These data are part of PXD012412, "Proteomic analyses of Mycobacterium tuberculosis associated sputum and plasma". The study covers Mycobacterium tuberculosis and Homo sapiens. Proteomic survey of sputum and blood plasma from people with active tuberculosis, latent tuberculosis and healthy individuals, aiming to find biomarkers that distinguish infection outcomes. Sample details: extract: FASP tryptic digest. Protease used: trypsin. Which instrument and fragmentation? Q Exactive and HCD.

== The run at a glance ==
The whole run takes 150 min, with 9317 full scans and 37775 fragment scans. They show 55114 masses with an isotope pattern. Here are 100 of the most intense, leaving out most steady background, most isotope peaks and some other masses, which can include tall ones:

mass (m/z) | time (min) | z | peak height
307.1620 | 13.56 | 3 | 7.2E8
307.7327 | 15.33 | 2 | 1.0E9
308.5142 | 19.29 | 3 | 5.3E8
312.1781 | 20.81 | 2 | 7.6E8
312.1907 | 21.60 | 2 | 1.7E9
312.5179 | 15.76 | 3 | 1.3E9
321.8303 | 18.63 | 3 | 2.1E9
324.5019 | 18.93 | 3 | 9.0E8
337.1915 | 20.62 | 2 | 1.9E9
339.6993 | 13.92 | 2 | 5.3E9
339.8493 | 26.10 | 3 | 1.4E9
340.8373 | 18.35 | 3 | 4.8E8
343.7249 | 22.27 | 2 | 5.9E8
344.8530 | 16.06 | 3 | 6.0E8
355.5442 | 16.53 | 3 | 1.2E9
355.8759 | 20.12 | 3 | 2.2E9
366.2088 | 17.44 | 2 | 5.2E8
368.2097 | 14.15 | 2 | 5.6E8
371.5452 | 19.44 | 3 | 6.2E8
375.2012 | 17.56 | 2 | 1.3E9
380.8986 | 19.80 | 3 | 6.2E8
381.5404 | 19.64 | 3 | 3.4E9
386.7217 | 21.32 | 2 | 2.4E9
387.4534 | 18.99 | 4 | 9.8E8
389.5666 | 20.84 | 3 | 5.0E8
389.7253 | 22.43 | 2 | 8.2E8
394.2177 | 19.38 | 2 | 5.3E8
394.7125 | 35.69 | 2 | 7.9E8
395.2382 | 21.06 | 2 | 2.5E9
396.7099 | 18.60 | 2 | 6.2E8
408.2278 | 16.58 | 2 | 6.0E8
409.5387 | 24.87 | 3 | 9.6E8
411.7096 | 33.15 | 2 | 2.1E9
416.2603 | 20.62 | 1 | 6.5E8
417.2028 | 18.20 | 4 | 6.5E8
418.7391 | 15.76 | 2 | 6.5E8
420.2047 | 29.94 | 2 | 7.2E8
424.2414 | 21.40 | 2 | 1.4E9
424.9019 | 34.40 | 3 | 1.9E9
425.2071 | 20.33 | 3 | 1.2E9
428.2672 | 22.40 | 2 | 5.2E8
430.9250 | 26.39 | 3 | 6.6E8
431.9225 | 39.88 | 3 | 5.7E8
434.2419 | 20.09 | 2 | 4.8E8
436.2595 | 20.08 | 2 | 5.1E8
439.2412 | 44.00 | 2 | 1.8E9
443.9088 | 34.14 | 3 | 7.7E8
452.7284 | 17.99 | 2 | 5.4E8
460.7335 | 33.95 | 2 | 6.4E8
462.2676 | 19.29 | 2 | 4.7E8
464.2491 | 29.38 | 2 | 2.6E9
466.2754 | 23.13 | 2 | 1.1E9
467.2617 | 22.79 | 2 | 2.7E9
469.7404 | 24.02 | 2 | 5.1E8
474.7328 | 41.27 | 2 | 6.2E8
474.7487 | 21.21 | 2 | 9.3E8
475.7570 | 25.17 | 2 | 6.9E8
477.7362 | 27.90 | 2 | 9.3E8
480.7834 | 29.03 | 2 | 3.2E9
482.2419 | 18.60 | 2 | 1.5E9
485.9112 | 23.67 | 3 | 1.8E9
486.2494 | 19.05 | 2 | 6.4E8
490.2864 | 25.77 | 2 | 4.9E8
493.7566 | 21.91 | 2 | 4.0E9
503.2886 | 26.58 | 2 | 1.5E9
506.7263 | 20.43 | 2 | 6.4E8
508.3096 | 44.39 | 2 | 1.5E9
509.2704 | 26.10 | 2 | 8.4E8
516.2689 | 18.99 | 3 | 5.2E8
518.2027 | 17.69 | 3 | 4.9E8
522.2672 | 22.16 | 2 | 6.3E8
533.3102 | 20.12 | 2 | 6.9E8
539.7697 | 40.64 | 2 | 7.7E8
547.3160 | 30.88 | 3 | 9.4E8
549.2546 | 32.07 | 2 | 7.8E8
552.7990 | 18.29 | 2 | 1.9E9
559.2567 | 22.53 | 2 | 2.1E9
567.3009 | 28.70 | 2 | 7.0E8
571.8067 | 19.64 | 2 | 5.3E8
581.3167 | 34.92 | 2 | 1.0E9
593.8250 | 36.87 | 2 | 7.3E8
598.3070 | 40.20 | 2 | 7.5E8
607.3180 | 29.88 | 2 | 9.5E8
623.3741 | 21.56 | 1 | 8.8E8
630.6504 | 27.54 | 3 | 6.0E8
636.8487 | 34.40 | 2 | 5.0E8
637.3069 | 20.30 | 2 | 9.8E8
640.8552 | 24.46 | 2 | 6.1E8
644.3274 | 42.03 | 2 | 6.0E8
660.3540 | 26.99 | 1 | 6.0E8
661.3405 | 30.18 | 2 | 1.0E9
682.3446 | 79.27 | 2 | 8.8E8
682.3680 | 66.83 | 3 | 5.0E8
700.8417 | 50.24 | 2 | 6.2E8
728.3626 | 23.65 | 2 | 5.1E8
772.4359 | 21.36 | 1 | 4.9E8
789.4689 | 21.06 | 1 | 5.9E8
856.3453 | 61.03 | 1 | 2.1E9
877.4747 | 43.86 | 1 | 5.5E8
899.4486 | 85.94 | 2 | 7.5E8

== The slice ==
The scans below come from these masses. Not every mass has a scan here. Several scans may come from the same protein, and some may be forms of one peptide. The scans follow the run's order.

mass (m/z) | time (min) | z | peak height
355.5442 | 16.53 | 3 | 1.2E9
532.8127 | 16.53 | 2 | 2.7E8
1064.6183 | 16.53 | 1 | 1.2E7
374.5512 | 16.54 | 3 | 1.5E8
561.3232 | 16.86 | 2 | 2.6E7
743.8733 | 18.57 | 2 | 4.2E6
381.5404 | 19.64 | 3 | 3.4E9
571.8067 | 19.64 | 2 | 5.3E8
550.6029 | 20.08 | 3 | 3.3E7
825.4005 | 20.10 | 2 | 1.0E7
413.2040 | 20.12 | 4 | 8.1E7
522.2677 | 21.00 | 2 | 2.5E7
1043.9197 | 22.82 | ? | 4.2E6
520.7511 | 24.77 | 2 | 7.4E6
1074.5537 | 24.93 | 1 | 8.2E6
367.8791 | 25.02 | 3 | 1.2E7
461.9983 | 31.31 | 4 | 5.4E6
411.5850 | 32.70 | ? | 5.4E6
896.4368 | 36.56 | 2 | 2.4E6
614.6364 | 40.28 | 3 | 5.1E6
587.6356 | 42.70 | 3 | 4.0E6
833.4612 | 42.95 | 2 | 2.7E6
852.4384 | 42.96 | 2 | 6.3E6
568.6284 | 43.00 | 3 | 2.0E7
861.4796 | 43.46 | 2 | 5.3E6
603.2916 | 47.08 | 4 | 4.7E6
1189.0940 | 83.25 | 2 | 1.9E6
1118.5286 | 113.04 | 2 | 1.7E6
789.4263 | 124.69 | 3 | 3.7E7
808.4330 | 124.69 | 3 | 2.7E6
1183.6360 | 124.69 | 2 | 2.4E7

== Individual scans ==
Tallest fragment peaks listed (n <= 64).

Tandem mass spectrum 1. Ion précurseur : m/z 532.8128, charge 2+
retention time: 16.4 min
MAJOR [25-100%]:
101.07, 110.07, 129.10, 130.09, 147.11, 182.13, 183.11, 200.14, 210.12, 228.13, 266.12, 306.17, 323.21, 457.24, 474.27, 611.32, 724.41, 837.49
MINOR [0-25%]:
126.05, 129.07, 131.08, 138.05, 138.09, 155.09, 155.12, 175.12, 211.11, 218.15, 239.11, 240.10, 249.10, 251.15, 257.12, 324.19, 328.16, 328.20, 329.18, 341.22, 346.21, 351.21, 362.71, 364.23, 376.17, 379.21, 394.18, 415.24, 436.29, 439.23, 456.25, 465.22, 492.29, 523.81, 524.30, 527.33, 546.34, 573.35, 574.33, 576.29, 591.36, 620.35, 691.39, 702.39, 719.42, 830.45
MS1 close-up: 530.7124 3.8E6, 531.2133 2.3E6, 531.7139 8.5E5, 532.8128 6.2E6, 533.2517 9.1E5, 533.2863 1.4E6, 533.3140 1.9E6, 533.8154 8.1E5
Match: QVLLHQQAK
Posterior probability: 99%
Assigned peaks: {"101.07": "a(1)+", "110.07": "imm. H", "129.10": "y(1)-H2O+", "130.09": "y(1)-NH3+", "147.11": "y(1)+", "200.14": "a(2)+", "210.12": "b(2)-H2O+", "211.11": "b(2)-NH3+", "218.15": "y(2)+", "228.13": "b(2)+", "251.15": "internal-LH", "257.12": "internal-QQ", "266.12": "internal-HQ", "306.17": "y(5)++", "323.21": "b(3)-H2O+", "324.19": "b(3)-NH3+", "328.16": "internal-QQA", "328.20": "y(3)-H2O+", "329.18": "y(3)-NH3+", "341.22": "b(3)+", "346.21": "y(3)+", "351.21": "b(6)-H2O++", "362.71": "y(6)++", "364.23": "internal-LLH", "379.21": "internal-LHQ", "394.18": "internal-HQQ", "415.24": "b(7)-H2O++", "436.29": "b(4)-H2O+", "456.25": "y(4)-H2O+", "457.24": "y(4)-NH3+", "465.22": "internal-HQQA", "474.27": "y(4)+", "492.29": "internal-LLHQ", "523.81": "p-H2O++", "524.30": "p-NH3++", "573.35": "b(5)-H2O+", "574.33": "b(5)-NH3+", "591.36": "b(5)+", "611.32": "y(5)+", "702.39": "b(6)-NH3+", "719.42": "b(6)+", "724.41": "y(6)+", "830.45": "b(7)-NH3+", "837.49": "y(7)+"}

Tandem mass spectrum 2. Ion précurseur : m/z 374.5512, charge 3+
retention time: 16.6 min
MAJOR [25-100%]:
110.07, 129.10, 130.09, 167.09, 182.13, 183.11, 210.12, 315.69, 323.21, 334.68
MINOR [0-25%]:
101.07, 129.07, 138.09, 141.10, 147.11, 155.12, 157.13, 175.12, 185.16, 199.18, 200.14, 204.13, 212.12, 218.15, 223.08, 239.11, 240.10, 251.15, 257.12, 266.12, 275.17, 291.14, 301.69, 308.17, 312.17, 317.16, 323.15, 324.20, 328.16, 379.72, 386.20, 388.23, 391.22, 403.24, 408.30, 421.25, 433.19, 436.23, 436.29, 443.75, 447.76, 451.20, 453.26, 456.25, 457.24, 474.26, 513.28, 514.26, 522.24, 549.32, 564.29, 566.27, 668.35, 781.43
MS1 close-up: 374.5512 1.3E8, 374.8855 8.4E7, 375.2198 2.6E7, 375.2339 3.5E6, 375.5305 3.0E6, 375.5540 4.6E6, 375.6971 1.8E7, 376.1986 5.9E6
Relative to scan 1, the neutral mass is about 57.02 Da heavier. The peaks in common include that scan's y(1)+, y(2)+ and y(4)+. Moved by the same mass, divided by the ion's charge: that scan's y(5)+ to 668.35, y(5)++ to 334.68, y(6)+ to 781.43, y(6)++ to 391.22.
Match: QVLLH(+57.02)QQAK
Posterior probability: 75%
Assigned peaks: {"101.07": "a(1)+", "110.07": "imm. H", "129.10": "y(1)-H2O+", "130.09": "y(1)-NH3+", "147.11": "y(1)+", "200.14": "a(2)+", "210.12": "b(2)-H2O+", "218.15": "y(2)+", "315.69": "b(5)-H2O++", "323.21": "b(3)-H2O+", "328.16": "internal-QQA", "334.68": "y(5)++", "379.72": "b(6)-H2O++", "391.22": "y(6)++", "421.25": "internal-LLH(+57.02)", "436.23": "internal-LH(+57.02)Q", "436.29": "b(4)-H2O+", "443.75": "b(7)-H2O++", "447.76": "y(7)++", "451.20": "internal-H(+57.02)QQ", "456.25": "y(4)-H2O+", "457.24": "y(4)-NH3+", "474.26": "y(4)+", "522.24": "internal-H(+57.02)QQA", "549.32": "internal-LLH(+57.02)Q", "564.29": "internal-LH(+57.02)QQ", "668.35": "y(5)+", "781.43": "y(6)+"}

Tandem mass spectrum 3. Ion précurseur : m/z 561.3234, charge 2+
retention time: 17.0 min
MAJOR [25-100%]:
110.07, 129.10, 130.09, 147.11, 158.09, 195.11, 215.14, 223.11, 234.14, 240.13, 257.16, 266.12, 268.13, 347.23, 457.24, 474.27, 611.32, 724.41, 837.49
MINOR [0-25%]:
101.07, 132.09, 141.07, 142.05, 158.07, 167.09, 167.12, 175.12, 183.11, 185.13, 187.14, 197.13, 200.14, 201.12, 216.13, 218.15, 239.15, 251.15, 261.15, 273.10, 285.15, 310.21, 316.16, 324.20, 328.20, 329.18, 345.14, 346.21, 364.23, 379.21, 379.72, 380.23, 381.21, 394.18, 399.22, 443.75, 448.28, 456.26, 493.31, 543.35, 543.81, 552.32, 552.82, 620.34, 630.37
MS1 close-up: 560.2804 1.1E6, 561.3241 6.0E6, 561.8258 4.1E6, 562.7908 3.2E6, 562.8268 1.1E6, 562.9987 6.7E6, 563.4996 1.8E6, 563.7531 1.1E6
Match: no peptide assigned

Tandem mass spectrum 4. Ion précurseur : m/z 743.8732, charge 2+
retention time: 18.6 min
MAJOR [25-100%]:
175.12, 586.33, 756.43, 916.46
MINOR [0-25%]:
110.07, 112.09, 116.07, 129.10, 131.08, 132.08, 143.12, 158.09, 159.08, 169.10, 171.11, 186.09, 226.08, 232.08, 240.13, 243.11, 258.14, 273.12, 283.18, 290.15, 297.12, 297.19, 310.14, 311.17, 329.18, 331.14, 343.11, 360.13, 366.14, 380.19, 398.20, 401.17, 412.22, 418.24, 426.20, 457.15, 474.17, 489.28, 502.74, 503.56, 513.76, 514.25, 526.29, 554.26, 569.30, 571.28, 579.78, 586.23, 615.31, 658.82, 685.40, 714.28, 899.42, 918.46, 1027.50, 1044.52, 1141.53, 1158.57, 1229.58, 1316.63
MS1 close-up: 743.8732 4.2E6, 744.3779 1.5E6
Match: GLSANQC(+57.02)AVPAKDR
Posterior probability: 99%
Assigned peaks: {"112.09": "imm. R-NH3", "131.08": "internal-SA-CO", "143.12": "a(2)+", "158.09": "y(1)-NH3+", "159.08": "internal-SA", "169.10": "internal-PA", "171.11": "b(2)+", "175.12": "y(1)+", "186.09": "internal-AN", "232.08": "internal-C(+57.02)A", "240.13": "b(3)-H2O+", "243.11": "internal-NQ", "258.14": "b(3)+", "273.12": "y(2)-NH3+", "290.15": "y(2)+", "297.19": "internal-PAK", "311.17": "b(4)-H2O+", "329.18": "b(4)+", "331.14": "internal-C(+57.02)AV", "360.13": "internal-QC(+57.02)A", "412.22": "internal-PAKD", "418.24": "y(3)+", "426.20": "b(5)-NH3+", "474.17": "internal-ANQC(+57.02)", "489.28": "y(4)+", "513.76": "y(9)-H2O++", "514.25": "y(9)-NH3++", "554.26": "b(6)-NH3+", "569.30": "y(5)-NH3+", "571.28": "b(6)+", "579.78": "y(10)++", "586.33": "y(5)+", "615.31": "y(11)++", "658.82": "y(12)++", "685.40": "y(6)+", "714.28": "b(7)-NH3+", "756.43": "y(7)+", "916.46": "y(8)+", "1027.50": "y(9)-NH3+", "1044.52": "y(9)+", "1141.53": "y(10)-NH3+", "1158.57": "y(10)+", "1316.63": "y(12)+"}

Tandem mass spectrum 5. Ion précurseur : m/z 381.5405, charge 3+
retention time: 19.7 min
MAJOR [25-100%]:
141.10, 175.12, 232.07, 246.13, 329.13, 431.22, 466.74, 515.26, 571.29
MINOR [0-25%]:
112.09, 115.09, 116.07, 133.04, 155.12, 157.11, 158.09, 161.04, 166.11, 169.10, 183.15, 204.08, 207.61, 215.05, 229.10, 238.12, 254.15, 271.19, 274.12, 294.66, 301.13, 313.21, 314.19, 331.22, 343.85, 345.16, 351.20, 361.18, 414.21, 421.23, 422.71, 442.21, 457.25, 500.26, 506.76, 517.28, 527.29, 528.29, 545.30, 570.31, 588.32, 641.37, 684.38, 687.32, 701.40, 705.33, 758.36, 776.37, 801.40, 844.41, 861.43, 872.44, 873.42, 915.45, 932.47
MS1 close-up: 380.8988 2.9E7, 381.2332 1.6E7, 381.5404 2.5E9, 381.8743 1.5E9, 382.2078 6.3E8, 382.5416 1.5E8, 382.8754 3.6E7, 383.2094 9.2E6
Match: IPAC(+57.02)IAGERR
Posterior probability: 99%
Assigned peaks: {"112.09": "imm. R-NH3", "133.04": "imm. C(cam)", "141.10": "internal-PA-CO", "157.11": "y(1)-H2O+", "158.09": "y(1)-NH3+", "166.11": "y(2)++", "169.10": "internal-PA", "175.12": "y(1)+", "183.15": "a(2)+", "204.08": "internal-AC(+57.02)-CO", "232.07": "internal-AC(+57.02)", "246.13": "internal-C(+57.02)I-CO", "274.12": "internal-C(+57.02)I", "294.66": "y(5)++", "313.21": "y(2)-H2O+", "314.19": "y(2)-NH3+", "329.13": "internal-PAC(+57.02)", "331.22": "y(2)+", "343.85": "y(9)+++", "345.16": "internal-AC(+57.02)I", "351.20": "y(6)++", "414.21": "internal-AGER", "422.71": "y(7)-NH3++", "431.22": "y(7)++", "442.21": "b(4)+", "466.74": "y(8)++", "500.26": "y(4)-NH3+", "506.76": "y(9)-NH3++", "515.26": "y(9)++", "517.28": "y(4)+", "570.31": "y(5)-H2O+", "571.29": "y(5)-NH3+", "588.32": "y(5)+", "684.38": "y(6)-NH3+", "701.40": "y(6)+", "844.41": "y(7)-NH3+", "861.43": "y(7)+", "915.45": "y(8)-NH3+", "932.47": "y(8)+"}

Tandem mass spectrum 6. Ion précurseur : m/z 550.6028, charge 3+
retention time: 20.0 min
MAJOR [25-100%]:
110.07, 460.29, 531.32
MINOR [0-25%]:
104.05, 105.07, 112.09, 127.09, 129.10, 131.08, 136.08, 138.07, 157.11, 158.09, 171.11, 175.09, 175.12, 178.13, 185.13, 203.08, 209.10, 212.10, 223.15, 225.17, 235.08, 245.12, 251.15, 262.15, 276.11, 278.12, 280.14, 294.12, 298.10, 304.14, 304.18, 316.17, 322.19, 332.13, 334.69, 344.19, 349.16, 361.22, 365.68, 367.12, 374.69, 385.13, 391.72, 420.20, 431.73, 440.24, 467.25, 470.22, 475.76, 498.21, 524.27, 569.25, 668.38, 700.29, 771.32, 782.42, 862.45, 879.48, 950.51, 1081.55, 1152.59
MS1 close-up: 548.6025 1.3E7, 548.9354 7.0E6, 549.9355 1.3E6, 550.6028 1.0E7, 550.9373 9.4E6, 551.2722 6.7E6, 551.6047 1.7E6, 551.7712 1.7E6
Match: SC(+57.02)HLAMAPNHAVVSR
Posterior probability: 99%
Assigned peaks: {"104.05": "imm. M", "110.07": "imm. H", "112.09": "imm. R-NH3", "157.11": "y(1)-H2O+", "158.09": "y(1)-NH3+", "171.11": "internal-AV", "175.09": "internal-AM-CO", "175.12": "y(1)+", "185.13": "internal-LA", "203.08": "internal-AM", "209.10": "internal-HA", "212.10": "internal-PN", "223.15": "internal-HL-CO", "245.12": "y(2)-NH3+", "251.15": "internal-HL", "262.15": "y(2)+", "298.10": "internal-C(+57.02)H", "316.17": "internal-LAM", "322.19": "internal-HLA", "334.69": "y(6)++", "344.19": "y(3)-NH3+", "349.16": "internal-PNH", "361.22": "y(3)+", "367.12": "b(3)-H2O+", "385.13": "b(3)+", "391.72": "y(7)++", "420.20": "internal-APNH", "431.73": "y(8)-NH3++", "440.24": "y(8)++", "460.29": "y(4)+", "467.25": "y(9)-NH3++", "470.22": "a(4)+", "475.76": "y(9)++", "498.21": "b(4)+", "531.32": "y(5)+", "569.25": "b(5)+", "668.38": "y(6)+", "700.29": "b(6)+", "771.32": "b(7)+", "782.42": "y(7)+", "862.45": "y(8)-NH3+", "879.48": "y(8)+", "950.51": "y(9)+", "1081.55": "y(10)+", "1152.59": "y(11)+"}

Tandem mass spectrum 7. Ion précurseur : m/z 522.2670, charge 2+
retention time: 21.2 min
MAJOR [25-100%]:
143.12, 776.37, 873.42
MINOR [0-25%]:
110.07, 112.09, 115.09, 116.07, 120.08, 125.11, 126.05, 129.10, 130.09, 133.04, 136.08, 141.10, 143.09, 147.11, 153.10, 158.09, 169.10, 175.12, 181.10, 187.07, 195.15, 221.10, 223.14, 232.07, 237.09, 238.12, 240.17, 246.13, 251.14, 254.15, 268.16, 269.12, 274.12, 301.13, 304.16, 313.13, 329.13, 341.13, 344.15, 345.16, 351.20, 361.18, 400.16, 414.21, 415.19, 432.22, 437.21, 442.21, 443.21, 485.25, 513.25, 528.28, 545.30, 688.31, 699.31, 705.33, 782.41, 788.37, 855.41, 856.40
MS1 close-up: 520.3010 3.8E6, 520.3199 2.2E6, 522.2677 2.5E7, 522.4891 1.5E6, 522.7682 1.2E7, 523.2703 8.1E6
Match: (+57.02)-IPAC(+57.02)IAGER
Posterior probability: 90%
Assigned peaks: {"112.09": "imm. R-NH3", "133.04": "imm. C(cam)", "141.10": "internal-PA-CO", "143.12": "a(1)+", "158.09": "y(1)-NH3+", "169.10": "internal-PA", "175.12": "y(1)+", "187.07": "internal-GE", "232.07": "internal-AC(+57.02)", "240.17": "a(2)+", "246.13": "internal-C(+57.02)I-CO", "268.16": "b(2)+", "274.12": "internal-C(+57.02)I", "304.16": "y(2)+", "329.13": "internal-PAC(+57.02)", "344.15": "y(3)-NH3+", "345.16": "internal-AC(+57.02)I", "361.18": "y(3)+", "415.19": "y(4)-NH3+", "432.22": "y(4)+", "437.21": "y(8)++", "442.21": "internal-PAC(+57.02)I", "513.25": "internal-PAC(+57.02)IA", "528.28": "y(5)-NH3+", "545.30": "y(5)+", "688.31": "y(6)-NH3+", "705.33": "y(6)+", "776.37": "y(7)+", "855.41": "y(8)-H2O+", "856.40": "y(8)-NH3+", "873.42": "y(8)+"}

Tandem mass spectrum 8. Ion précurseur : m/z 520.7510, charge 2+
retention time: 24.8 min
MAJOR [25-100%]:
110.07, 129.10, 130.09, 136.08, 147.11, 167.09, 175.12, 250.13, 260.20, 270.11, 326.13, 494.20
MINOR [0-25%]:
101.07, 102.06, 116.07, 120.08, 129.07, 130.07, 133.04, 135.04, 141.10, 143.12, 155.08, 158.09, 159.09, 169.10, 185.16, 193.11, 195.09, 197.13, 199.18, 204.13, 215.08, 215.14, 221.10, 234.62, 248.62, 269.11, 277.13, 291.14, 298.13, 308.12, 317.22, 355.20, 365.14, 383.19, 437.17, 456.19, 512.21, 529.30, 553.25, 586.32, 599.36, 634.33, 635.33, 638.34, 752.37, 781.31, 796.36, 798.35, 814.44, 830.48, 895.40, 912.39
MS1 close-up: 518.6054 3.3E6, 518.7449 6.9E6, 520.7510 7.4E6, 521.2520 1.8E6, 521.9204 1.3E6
Match: H(+57.02)MWPGDIK
Posterior probability: 40%
Next best: (+57.02)-HMWPGDIK (confidence 10%)
The peaks do not settle the modification site.
Assigned peaks for the leading candidate: {"110.07": "imm. H", "129.10": "y(1)-H2O+", "130.09": "y(1)-NH3+", "147.11": "y(1)+", "159.09": "imm. W", "167.09": "a(1)+", "260.20": "y(2)+", "270.11": "internal-PGD", "298.13": "a(2)+", "308.12": "b(2)-H2O+", "326.13": "b(2)+", "383.19": "internal-PGDI", "456.19": "internal-WPGD", "494.20": "b(3)-H2O+", "512.21": "b(3)+", "529.30": "y(5)+", "781.31": "b(6)+"}

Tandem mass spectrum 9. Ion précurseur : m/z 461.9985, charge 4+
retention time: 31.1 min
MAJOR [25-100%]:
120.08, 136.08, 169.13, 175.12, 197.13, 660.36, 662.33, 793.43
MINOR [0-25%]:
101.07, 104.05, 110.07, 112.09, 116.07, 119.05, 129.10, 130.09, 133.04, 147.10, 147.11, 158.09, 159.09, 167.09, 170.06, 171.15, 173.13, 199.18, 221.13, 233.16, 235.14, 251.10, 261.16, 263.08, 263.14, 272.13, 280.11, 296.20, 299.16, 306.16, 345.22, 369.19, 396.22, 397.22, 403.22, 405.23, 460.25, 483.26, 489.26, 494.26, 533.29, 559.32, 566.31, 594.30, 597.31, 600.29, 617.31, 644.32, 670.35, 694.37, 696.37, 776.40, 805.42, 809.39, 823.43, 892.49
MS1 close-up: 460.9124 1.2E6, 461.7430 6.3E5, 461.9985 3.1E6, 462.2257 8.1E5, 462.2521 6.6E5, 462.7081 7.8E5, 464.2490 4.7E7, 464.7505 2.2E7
Match: RDPPQYPVVPVHLD(+57.02)R
Posterior probability: 65%
Next best: RDPPQYPVVPVH(+57.02)LDR (confidence 10%)
The peaks do not settle the modification site.
Assigned peaks for the leading candidate: {"101.07": "imm. Q", "110.07": "imm. H", "112.09": "imm. R-NH3", "136.08": "imm. Y", "158.09": "y(1)-NH3+", "175.12": "y(1)+", "272.13": "b(2)+", "296.20": "internal-PVV", "299.16": "y(4)++", "369.19": "b(3)+", "397.22": "y(6)++", "460.25": "y(3)+", "566.31": "a(5)+", "594.30": "b(5)+", "597.31": "y(4)+", "696.37": "y(5)+", "776.40": "y(6)-NH3+", "793.43": "y(6)+", "892.49": "y(7)+"}

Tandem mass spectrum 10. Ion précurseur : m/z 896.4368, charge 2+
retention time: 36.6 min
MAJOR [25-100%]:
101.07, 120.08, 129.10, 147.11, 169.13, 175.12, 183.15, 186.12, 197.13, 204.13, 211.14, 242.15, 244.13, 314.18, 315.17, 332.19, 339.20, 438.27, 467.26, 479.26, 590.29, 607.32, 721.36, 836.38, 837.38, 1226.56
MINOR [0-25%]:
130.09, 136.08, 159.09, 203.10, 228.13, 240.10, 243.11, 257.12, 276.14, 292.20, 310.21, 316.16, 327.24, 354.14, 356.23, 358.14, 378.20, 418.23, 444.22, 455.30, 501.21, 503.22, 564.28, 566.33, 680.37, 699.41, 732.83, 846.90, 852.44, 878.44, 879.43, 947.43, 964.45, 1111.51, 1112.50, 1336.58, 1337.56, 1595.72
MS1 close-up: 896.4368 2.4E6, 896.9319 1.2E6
Match: VPLQQN(+0.98)FQDNQFQGK
Posterior probability: 90%
Assigned peaks: {"101.07": "imm. Q", "120.08": "imm. F", "129.10": "y(1)-H2O+", "130.09": "y(1)-NH3+", "147.11": "y(1)+", "169.13": "a(2)+", "183.15": "internal-PL-CO", "186.12": "y(2)-H2O+", "197.13": "b(2)+", "204.13": "y(2)+", "211.14": "internal-PL", "242.15": "internal-LQ", "243.11": "internal-NQ", "257.12": "internal-QQ", "276.14": "internal-FQ", "292.20": "b(3)-H2O+", "310.21": "b(3)+", "314.18": "y(3)-H2O+", "315.17": "y(3)-NH3+", "332.19": "y(3)+", "339.20": "internal-PLQ", "358.14": "internal-QDN", "438.27": "b(4)+", "467.26": "internal-PLQQ", "479.26": "y(4)+", "566.33": "b(5)+", "590.29": "y(5)-NH3+", "607.32": "y(5)+", "721.36": "y(6)+", "732.83": "y(12)-H2O++", "836.38": "y(7)+", "846.90": "y(14)++", "947.43": "y(8)-NH3+", "964.45": "y(8)+", "1111.51": "y(9)+", "1336.58": "y(11)-H2O+", "1337.56": "y(11)-NH3+"}

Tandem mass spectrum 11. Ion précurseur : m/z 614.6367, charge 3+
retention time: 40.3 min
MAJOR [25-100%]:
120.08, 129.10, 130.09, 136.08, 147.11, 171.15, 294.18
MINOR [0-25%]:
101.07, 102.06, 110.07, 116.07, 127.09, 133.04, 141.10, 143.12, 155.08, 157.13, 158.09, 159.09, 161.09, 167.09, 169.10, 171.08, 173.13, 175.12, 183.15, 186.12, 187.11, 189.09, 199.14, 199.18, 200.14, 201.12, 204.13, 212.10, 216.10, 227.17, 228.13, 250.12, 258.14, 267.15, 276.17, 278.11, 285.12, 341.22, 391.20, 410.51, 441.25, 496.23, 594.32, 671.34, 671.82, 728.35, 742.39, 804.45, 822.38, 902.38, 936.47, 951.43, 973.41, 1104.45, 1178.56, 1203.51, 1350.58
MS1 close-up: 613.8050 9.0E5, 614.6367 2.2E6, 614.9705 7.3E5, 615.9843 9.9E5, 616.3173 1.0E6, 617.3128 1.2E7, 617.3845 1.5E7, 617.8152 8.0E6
Match: VVSTNYNQH(+57.02)AMVFFK
Posterior probability: 75%
Assigned peaks: {"101.07": "imm. Q", "110.07": "imm. H", "120.08": "imm. F", "129.10": "y(1)-H2O+", "130.09": "y(1)-NH3+", "136.08": "imm. Y", "147.11": "y(1)+", "161.09": "internal-ST-CO", "169.10": "internal-VS-H2O", "171.08": "internal-ST-H2O", "171.15": "a(2)+", "187.11": "internal-VS", "189.09": "internal-ST", "199.14": "b(2)+", "216.10": "internal-TN", "250.12": "internal-NY-CO", "276.17": "y(2)-H2O+", "278.11": "internal-NY", "294.18": "y(2)+", "441.25": "y(3)+", "496.23": "internal-H(+57.02)AMV", "728.35": "y(11)++", "742.39": "y(6)+", "822.38": "y(13)++", "936.47": "y(7)+", "1178.56": "y(9)+"}

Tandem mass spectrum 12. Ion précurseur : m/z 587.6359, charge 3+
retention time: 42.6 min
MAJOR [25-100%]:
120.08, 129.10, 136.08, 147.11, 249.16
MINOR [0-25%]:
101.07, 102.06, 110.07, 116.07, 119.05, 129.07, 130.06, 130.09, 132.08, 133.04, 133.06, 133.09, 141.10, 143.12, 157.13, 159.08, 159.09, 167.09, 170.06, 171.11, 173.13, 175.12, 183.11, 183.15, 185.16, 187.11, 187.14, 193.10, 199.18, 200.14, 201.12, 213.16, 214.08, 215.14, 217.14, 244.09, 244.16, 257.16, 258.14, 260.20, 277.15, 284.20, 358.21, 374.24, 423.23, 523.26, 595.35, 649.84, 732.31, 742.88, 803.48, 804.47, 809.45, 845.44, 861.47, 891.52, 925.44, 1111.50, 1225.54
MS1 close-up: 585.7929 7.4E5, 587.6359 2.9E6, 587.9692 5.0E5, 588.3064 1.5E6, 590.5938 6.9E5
Match: YLWAAH(+57.02)TSTLADNIK
Posterior probability: 35%
Assigned peaks: {"110.07": "imm. H", "129.10": "y(1)-H2O+", "130.09": "y(1)-NH3+", "136.08": "imm. Y", "147.11": "y(1)+", "159.09": "imm. W", "249.16": "a(2)+", "260.20": "y(2)+", "277.15": "b(2)+", "374.24": "y(3)+", "649.84": "y(12)++", "742.88": "y(13)++", "861.47": "y(8)+"}

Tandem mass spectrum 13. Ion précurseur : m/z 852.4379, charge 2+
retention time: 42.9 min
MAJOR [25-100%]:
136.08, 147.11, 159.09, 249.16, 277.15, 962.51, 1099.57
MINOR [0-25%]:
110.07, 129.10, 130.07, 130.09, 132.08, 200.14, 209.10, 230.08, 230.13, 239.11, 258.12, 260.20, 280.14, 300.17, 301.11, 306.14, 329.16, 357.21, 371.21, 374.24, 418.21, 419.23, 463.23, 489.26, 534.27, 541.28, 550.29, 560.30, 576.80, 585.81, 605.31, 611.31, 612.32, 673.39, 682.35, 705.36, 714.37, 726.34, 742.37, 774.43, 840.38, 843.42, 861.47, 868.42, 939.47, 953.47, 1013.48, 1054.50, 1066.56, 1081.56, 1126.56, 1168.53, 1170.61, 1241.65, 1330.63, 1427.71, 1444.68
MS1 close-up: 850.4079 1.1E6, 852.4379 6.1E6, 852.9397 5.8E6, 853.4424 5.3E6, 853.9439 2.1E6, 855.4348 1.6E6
Match: YLWAAHTSTLADNIK
Posterior probability: 99%
Assigned peaks: {"110.07": "imm. H", "129.10": "y(1)-H2O+", "130.09": "y(1)-NH3+", "136.08": "imm. Y", "147.11": "y(1)+", "159.09": "imm. W", "209.10": "internal-AH", "230.08": "internal-DN", "230.13": "internal-WA-CO", "239.11": "internal-HT", "249.16": "a(2)+", "258.12": "internal-WA", "260.20": "y(2)+", "277.15": "b(2)+", "280.14": "internal-AAH", "300.17": "internal-LW", "301.11": "internal-ADN", "329.16": "internal-WAA", "357.21": "y(3)-NH3+", "371.21": "internal-LWA", "374.24": "y(3)+", "463.23": "b(3)+", "489.26": "y(4)+", "534.27": "b(4)+", "541.28": "y(10)-H2O++", "550.29": "y(10)++", "560.30": "y(5)+", "576.80": "y(11)-H2O++", "585.81": "y(11)++", "605.31": "b(5)+", "612.32": "y(12)-H2O++", "673.39": "y(6)+", "705.36": "y(13)-H2O++", "714.37": "y(13)++", "742.37": "b(6)+", "774.43": "y(7)+", "861.47": "y(8)+", "962.51": "y(9)+", "1013.48": "b(9)-H2O+", "1081.56": "y(10)-H2O+", "1099.57": "y(10)+", "1126.56": "b(10)-H2O+", "1170.61": "y(11)+", "1241.65": "y(12)+", "1330.63": "b(12)+", "1427.71": "y(13)+", "1444.68": "b(13)+"}

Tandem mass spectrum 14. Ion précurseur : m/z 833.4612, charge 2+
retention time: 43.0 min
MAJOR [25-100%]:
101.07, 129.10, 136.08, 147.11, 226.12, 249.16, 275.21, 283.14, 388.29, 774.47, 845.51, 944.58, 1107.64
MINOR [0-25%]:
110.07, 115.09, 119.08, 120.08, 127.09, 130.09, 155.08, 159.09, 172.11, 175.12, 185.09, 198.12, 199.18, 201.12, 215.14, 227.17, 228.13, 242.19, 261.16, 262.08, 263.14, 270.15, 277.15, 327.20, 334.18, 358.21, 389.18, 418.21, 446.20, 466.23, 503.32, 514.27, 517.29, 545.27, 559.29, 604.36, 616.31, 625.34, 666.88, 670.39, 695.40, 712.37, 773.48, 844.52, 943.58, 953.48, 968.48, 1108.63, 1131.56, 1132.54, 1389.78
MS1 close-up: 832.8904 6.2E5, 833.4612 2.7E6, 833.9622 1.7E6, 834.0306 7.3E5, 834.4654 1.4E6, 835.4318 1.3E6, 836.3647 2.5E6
Match: YLGPQYVAGITN(+0.98)LKK
Posterior probability: 99%
Assigned peaks: {"101.07": "imm. Q", "127.09": "internal-GP-CO", "129.10": "y(1)-H2O+", "130.09": "y(1)-NH3+", "136.08": "imm. Y", "147.11": "y(1)+", "155.08": "internal-GP", "198.12": "internal-PQ-CO", "215.14": "internal-IT", "226.12": "internal-PQ", "228.13": "internal-VAG", "242.19": "internal-LK", "249.16": "a(2)+", "263.14": "internal-YV", "275.21": "y(2)+", "277.15": "b(2)+", "283.14": "internal-GPQ", "334.18": "b(3)+", "388.29": "y(3)+", "389.18": "internal-PQY", "446.20": "internal-GPQY", "503.32": "y(4)+", "559.29": "b(5)+", "604.36": "y(5)+", "616.31": "internal-PQYVAG", "666.88": "y(12)++", "695.40": "y(13)++", "774.47": "y(7)+", "845.51": "y(8)+", "944.58": "y(9)+", "1107.64": "y(10)+", "1389.78": "y(13)+"}

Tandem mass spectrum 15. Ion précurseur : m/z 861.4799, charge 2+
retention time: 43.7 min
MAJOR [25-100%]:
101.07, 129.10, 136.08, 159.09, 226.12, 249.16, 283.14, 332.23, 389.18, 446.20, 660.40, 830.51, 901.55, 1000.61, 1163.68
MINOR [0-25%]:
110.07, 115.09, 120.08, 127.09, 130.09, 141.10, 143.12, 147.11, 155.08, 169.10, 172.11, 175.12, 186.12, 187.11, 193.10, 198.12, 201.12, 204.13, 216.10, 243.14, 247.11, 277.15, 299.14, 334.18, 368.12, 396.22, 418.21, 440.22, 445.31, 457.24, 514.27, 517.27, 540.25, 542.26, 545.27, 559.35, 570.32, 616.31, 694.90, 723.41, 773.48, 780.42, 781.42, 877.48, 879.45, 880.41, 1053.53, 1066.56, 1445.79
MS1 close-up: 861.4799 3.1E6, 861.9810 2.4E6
Relative to scan 14, this peptide measures about 56.04 Da heavier. Shared peaks include scan 14's b(2)+, b(3)+ and y(1)+. Moved by the same mass: scan 14's y(4)+ to 559.35, y(5)+ to 660.40, y(7)+ to 830.51, y(8)+ to 901.55, y(9)+ to 1000.61.
Match: YLGPQYVAGITNLK(+57.02)K
Posterior probability: 65%
Next best: YLGPQYVAGITNLKK(+57.02) (confidence 10%)
The peaks do not settle the modification site.
Assigned peaks for the leading candidate: {"101.07": "imm. Q", "127.09": "internal-GP-CO", "129.10": "y(1)-H2O+", "130.09": "y(1)-NH3+", "136.08": "imm. Y", "147.11": "y(1)+", "155.08": "internal-GP", "198.12": "internal-PQ-CO", "216.10": "internal-TN", "226.12": "internal-PQ", "249.16": "a(2)+", "277.15": "b(2)+", "283.14": "internal-GPQ", "332.23": "y(2)+", "334.18": "b(3)+", "389.18": "internal-PQY", "396.22": "internal-LGPQ", "445.31": "y(3)+", "446.20": "internal-GPQY", "542.26": "b(5)-NH3+", "559.35": "y(4)+", "616.31": "internal-PQYVAG", "660.40": "y(5)+", "694.90": "y(12)++", "723.41": "y(13)++", "773.48": "y(6)+", "830.51": "y(7)+", "901.55": "y(8)+", "1000.61": "y(9)+", "1163.68": "y(10)+", "1445.79": "y(13)+"}

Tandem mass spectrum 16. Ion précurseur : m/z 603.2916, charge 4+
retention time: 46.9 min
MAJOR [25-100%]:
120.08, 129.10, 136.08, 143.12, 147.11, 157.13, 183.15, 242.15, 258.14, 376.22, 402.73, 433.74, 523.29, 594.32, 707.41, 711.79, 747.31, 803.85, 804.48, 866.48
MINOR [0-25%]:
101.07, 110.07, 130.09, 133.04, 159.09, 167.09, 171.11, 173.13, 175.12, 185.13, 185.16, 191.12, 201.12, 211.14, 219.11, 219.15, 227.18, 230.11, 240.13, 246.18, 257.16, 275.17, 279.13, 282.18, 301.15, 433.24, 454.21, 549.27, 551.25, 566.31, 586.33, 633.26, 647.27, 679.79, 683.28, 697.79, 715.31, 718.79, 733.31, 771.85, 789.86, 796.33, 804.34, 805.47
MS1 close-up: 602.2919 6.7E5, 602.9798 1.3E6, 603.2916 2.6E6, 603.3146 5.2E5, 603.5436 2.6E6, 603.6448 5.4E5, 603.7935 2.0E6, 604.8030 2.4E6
Match: (+43.01)-KGETFSC(+57.02)M(+15.99)VGHEALPLAFTQK
Posterior probability: 55%
Assigned peaks: {"101.07": "imm. Q", "110.07": "imm. H", "120.08": "imm. F", "129.10": "y(1)-H2O+", "130.09": "y(1)-NH3+", "133.04": "imm. C(cam)", "147.11": "y(1)+", "230.11": "b(4)++", "257.16": "y(2)-H2O+", "258.14": "y(2)-NH3+", "275.17": "y(2)+", "282.18": "internal-ALP", "376.22": "y(3)+", "402.73": "y(7)++", "433.24": "internal-LAFT", "523.29": "y(4)+", "594.32": "y(5)+", "647.27": "b(11)++", "707.41": "y(6)+", "711.79": "b(12)++", "747.31": "b(13)++", "803.85": "b(14)++"}

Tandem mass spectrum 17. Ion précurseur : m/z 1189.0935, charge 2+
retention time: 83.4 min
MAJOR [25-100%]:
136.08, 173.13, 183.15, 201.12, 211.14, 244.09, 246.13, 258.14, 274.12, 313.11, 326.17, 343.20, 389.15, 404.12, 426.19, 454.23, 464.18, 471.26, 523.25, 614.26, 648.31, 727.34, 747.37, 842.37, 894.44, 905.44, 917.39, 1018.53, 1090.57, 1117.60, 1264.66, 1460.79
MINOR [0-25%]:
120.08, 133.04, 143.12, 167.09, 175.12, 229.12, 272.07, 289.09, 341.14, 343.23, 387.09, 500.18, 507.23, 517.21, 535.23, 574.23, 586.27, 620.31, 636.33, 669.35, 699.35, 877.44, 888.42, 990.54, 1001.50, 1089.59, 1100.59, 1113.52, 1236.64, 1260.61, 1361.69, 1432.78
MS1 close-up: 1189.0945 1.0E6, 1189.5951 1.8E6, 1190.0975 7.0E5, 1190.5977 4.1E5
Match: SLGLPENH(+57.02)IVFPVPIDQC(+57.02)IDG
Posterior probability: 20%
Next best: SLGLPE(+57.02)NHIVFPVPIDQC(+57.02)IDG (confidence 20%)
The peaks do not settle the modification site.
Assigned peaks for the leading candidate: {"120.08": "imm. F", "133.04": "imm. C(cam)", "173.13": "a(2)+", "201.12": "b(2)+", "258.14": "b(3)+", "326.17": "internal-PID", "341.14": "internal-PEN", "389.15": "internal-C(+57.02)ID", "404.12": "internal-DQC(+57.02)", "454.23": "internal-LPEN", "464.18": "y(4)+", "517.21": "internal-IDQC(+57.02)", "535.23": "internal-PENH(+57.02)", "574.23": "y(5)-H2O+", "614.26": "internal-PIDQC(+57.02)", "648.31": "internal-PENH(+57.02)I", "727.34": "internal-PIDQC(+57.02)I", "747.37": "internal-PENH(+57.02)IV", "877.44": "a(8)+", "888.42": "b(8)-NH3+", "905.44": "b(8)+", "917.39": "y(8)+", "990.54": "a(9)+", "1001.50": "b(9)-NH3+", "1018.53": "b(9)+", "1113.52": "y(10)+", "1117.60": "b(10)+", "1264.66": "b(11)+", "1432.78": "a(13)+", "1460.79": "b(13)+"}

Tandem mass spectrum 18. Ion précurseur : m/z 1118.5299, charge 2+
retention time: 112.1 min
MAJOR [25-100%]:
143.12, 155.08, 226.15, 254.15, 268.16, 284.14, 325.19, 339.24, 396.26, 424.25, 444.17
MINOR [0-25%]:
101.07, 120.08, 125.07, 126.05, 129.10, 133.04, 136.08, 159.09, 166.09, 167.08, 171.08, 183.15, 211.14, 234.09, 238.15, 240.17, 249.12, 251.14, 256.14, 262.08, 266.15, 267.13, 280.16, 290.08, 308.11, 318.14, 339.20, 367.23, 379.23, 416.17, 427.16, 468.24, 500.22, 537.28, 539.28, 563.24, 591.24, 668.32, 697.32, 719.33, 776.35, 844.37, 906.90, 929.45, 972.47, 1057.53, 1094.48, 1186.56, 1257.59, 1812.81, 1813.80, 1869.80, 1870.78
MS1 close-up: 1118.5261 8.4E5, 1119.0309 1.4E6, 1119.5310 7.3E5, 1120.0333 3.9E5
Match: (+57.02)-IPGVPWC(+57.02)FKPLQEAEC(+57.02)TF
Posterior probability: 40%
Assigned peaks: {"101.07": "imm. Q", "120.08": "imm. F", "133.04": "imm. C(cam)", "143.12": "a(1)+", "159.09": "imm. W", "166.09": "y(1)+", "240.17": "a(2)+", "249.12": "y(2)-H2O+", "254.15": "internal-PGV", "267.13": "y(2)+", "268.16": "b(2)+", "325.19": "b(3)+", "339.20": "internal-PLQ", "339.24": "internal-KPL", "396.26": "a(4)+", "424.25": "b(4)+", "427.16": "y(3)+", "444.17": "internal-PWC(+57.02)", "468.24": "internal-PLQE", "537.28": "internal-PGVPW", "539.28": "internal-PLQEA", "591.24": "internal-PWC(+57.02)F", "668.32": "internal-PLQEAE", "719.33": "internal-PWC(+57.02)FK", "906.90": "y(14)++", "1094.48": "y(9)+", "1812.81": "y(14)+", "1813.80": "y(14)+ iso1"}

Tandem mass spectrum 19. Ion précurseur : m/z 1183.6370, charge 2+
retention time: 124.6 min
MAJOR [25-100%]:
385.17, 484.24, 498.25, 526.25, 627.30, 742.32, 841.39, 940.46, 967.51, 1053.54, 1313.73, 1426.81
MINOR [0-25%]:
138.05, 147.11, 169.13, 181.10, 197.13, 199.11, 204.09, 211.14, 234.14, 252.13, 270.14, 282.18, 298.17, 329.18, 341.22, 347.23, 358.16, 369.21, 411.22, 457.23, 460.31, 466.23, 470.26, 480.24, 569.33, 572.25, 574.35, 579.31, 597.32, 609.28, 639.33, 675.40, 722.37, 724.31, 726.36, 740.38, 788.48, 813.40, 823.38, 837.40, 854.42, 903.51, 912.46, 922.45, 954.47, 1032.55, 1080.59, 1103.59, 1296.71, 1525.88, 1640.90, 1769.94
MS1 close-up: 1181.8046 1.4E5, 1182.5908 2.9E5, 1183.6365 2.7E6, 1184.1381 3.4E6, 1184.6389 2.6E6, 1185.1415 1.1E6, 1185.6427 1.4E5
Match: VPTADLEDVLPLAEDITNILSK
Posterior probability: 99%
Assigned peaks: {"147.11": "y(1)+", "169.13": "a(2)+", "181.10": "internal-PT-H2O", "197.13": "b(2)+", "199.11": "internal-PT", "211.14": "internal-LP", "234.14": "y(2)+", "252.13": "internal-PTA-H2O", "270.14": "internal-PTA", "282.18": "internal-PLA", "298.17": "b(3)+", "329.18": "internal-ITN", "341.22": "a(4)+", "347.23": "y(3)+", "358.16": "internal-DLE", "369.21": "b(4)+", "385.17": "internal-PTAD", "411.22": "internal-PLAE", "457.23": "internal-LEDV", "460.31": "y(4)+", "466.23": "b(5)-H2O+", "484.24": "b(5)+", "498.25": "internal-PTADL", "526.25": "internal-PLAED", "569.33": "a(6)+", "574.35": "y(5)+", "579.31": "b(6)-H2O+", "597.32": "b(6)+", "627.30": "internal-PTADLE", "639.33": "internal-PLAEDI", "675.40": "y(6)+", "726.36": "b(7)+", "788.48": "y(7)+", "813.40": "a(8)+", "823.38": "b(8)-H2O+", "841.39": "b(8)+", "903.51": "y(8)+", "912.46": "a(9)+", "922.45": "b(9)-H2O+", "940.46": "b(9)+", "1032.55": "y(9)+", "1053.54": "b(10)+", "1103.59": "y(10)+", "1313.73": "y(12)+", "1426.81": "y(13)+", "1525.88": "y(14)+", "1640.90": "y(15)+", "1769.94": "y(16)+"}

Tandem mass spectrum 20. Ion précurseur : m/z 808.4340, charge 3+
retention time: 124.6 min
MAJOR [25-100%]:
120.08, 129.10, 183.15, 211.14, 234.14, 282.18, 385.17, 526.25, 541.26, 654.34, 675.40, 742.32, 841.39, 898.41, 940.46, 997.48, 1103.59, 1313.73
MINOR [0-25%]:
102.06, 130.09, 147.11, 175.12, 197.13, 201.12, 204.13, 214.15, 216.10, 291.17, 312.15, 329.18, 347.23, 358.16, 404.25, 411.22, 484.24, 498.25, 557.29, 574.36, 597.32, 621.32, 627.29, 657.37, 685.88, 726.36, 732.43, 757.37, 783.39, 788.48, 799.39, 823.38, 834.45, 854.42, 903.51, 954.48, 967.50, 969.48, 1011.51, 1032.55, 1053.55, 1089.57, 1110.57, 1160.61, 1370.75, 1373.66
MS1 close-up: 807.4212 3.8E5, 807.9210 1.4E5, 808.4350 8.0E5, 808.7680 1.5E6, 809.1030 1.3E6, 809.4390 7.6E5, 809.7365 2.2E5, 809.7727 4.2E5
Match: VPTADLEDVLPLAE(+57.02)DITNILSK
Posterior probability: 30%
Next best: VPTADLE(+57.02)DVLPLAEDITNILSK (confidence 10%); VPTAD(+57.02)LEDVLPLAEDITNILSK (confidence 10%); VPTADLED(+57.02)VLPLAEDITNILSK (confidence 5%)
The peaks do not settle the modification site.
Assigned peaks for the leading candidate: {"102.06": "imm. E", "129.10": "y(1)-H2O+", "130.09": "y(1)-NH3+", "147.11": "y(1)+", "197.13": "b(2)+", "234.14": "y(2)+", "282.18": "internal-PLA", "329.18": "internal-ITN", "347.23": "y(3)+", "358.16": "internal-DLE", "385.17": "internal-PTAD", "484.24": "b(5)+", "498.25": "internal-PTADL", "574.36": "y(5)+", "597.32": "b(6)+", "627.29": "internal-PTADLE", "675.40": "y(6)+", "685.88": "y(12)++", "726.36": "b(7)+", "788.48": "y(7)+", "823.38": "b(8)-H2O+", "841.39": "b(8)+", "903.51": "y(8)+", "940.46": "b(9)+", "1053.55": "b(10)+", "1089.57": "y(9)+", "1160.61": "y(10)+", "1370.75": "y(12)+"}

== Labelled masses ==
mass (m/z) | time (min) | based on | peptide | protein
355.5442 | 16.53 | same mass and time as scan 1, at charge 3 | QVLLHQQAK | LTF
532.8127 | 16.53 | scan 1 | QVLLHQQAK | LTF
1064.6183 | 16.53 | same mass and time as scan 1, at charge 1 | QVLLHQQAK | LTF
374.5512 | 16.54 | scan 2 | QVLLH(+57.02)QQAK (uncertain) | LTF, if the peptide is right
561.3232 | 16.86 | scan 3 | unknown | -
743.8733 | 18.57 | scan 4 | GLSANQC(+57.02)AVPAKDR | TFF3
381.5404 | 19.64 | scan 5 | IPAC(+57.02)IAGERR | DEFA3 (or a close relative)
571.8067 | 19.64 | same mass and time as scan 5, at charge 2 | IPAC(+57.02)IAGERR | DEFA3 (or a close relative)
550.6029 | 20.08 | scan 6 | SC(+57.02)HLAMAPNHAVVSR | LTF
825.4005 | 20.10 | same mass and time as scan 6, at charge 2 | SC(+57.02)HLAMAPNHAVVSR | LTF
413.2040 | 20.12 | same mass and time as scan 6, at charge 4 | SC(+57.02)HLAMAPNHAVVSR | LTF
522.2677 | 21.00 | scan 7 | (+57.02)-IPAC(+57.02)IAGER | DEFA3 (or a close relative)
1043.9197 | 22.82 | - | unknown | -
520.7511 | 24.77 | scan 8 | H(+57.02)MWPGDIK (only a guess) | AMY1A (or a close relative), if the peptide is right
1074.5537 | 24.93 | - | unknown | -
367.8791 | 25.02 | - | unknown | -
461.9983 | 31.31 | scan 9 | RDPPQYPVVPVHLD(+57.02)R (uncertain) | RNASE2, if the peptide is right
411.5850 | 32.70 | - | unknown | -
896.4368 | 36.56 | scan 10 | VPLQQN(+0.98)FQDNQFQGK | LCN2
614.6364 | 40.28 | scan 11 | VVSTNYNQH(+57.02)AMVFFK (uncertain) | LCN2, if the peptide is right
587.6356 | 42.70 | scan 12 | YLWAAH(+57.02)TSTLADNIK (only a guess) | LEG1, if the peptide is right
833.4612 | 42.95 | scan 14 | YLGPQYVAGITN(+0.98)LKK | LTF
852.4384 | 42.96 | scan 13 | YLWAAHTSTLADNIK | LEG1
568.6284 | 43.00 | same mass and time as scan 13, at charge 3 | YLWAAHTSTLADNIK | LEG1
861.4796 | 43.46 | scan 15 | YLGPQYVAGITNLK(+57.02)K (uncertain) | LTF, if the peptide is right
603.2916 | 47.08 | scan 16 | (+43.01)-KGETFSC(+57.02)M(+15.99)VGHEALPLAFTQK (uncertain) | Immunoglobulin alpha-2 heavy chain (P0DOX2) (or a close relative), if the peptide is right
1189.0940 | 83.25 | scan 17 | SLGLPENH(+57.02)IVFPVPIDQC(+57.02)IDG (only a guess) | LCN2, if the peptide is right
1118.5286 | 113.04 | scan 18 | (+57.02)-IPGVPWC(+57.02)FKPLQEAEC(+57.02)TF (only a guess) | TFF3, if the peptide is right
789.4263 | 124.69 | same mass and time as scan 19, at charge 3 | VPTADLEDVLPLAEDITNILSK | GC
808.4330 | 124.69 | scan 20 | VPTADLEDVLPLAE(+57.02)DITNILSK (only a guess) | GC, if the peptide is right
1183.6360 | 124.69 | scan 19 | VPTADLEDVLPLAEDITNILSK | GC

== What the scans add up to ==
- Scans 1, 6 and 14: 3 peptides of Lactotransferrin (LTF, P02788). These scans cover residues 607-621, 630-638 and 681-695 of its 710 residues. Scans 2 and 15 may belong here too.
- Scans 5 and 7: 2 peptides of Neutrophil defensin 3 (DEFA3, P59666). These scans cover residues 70-79 of its 94 residues. Each could also come from a close relative.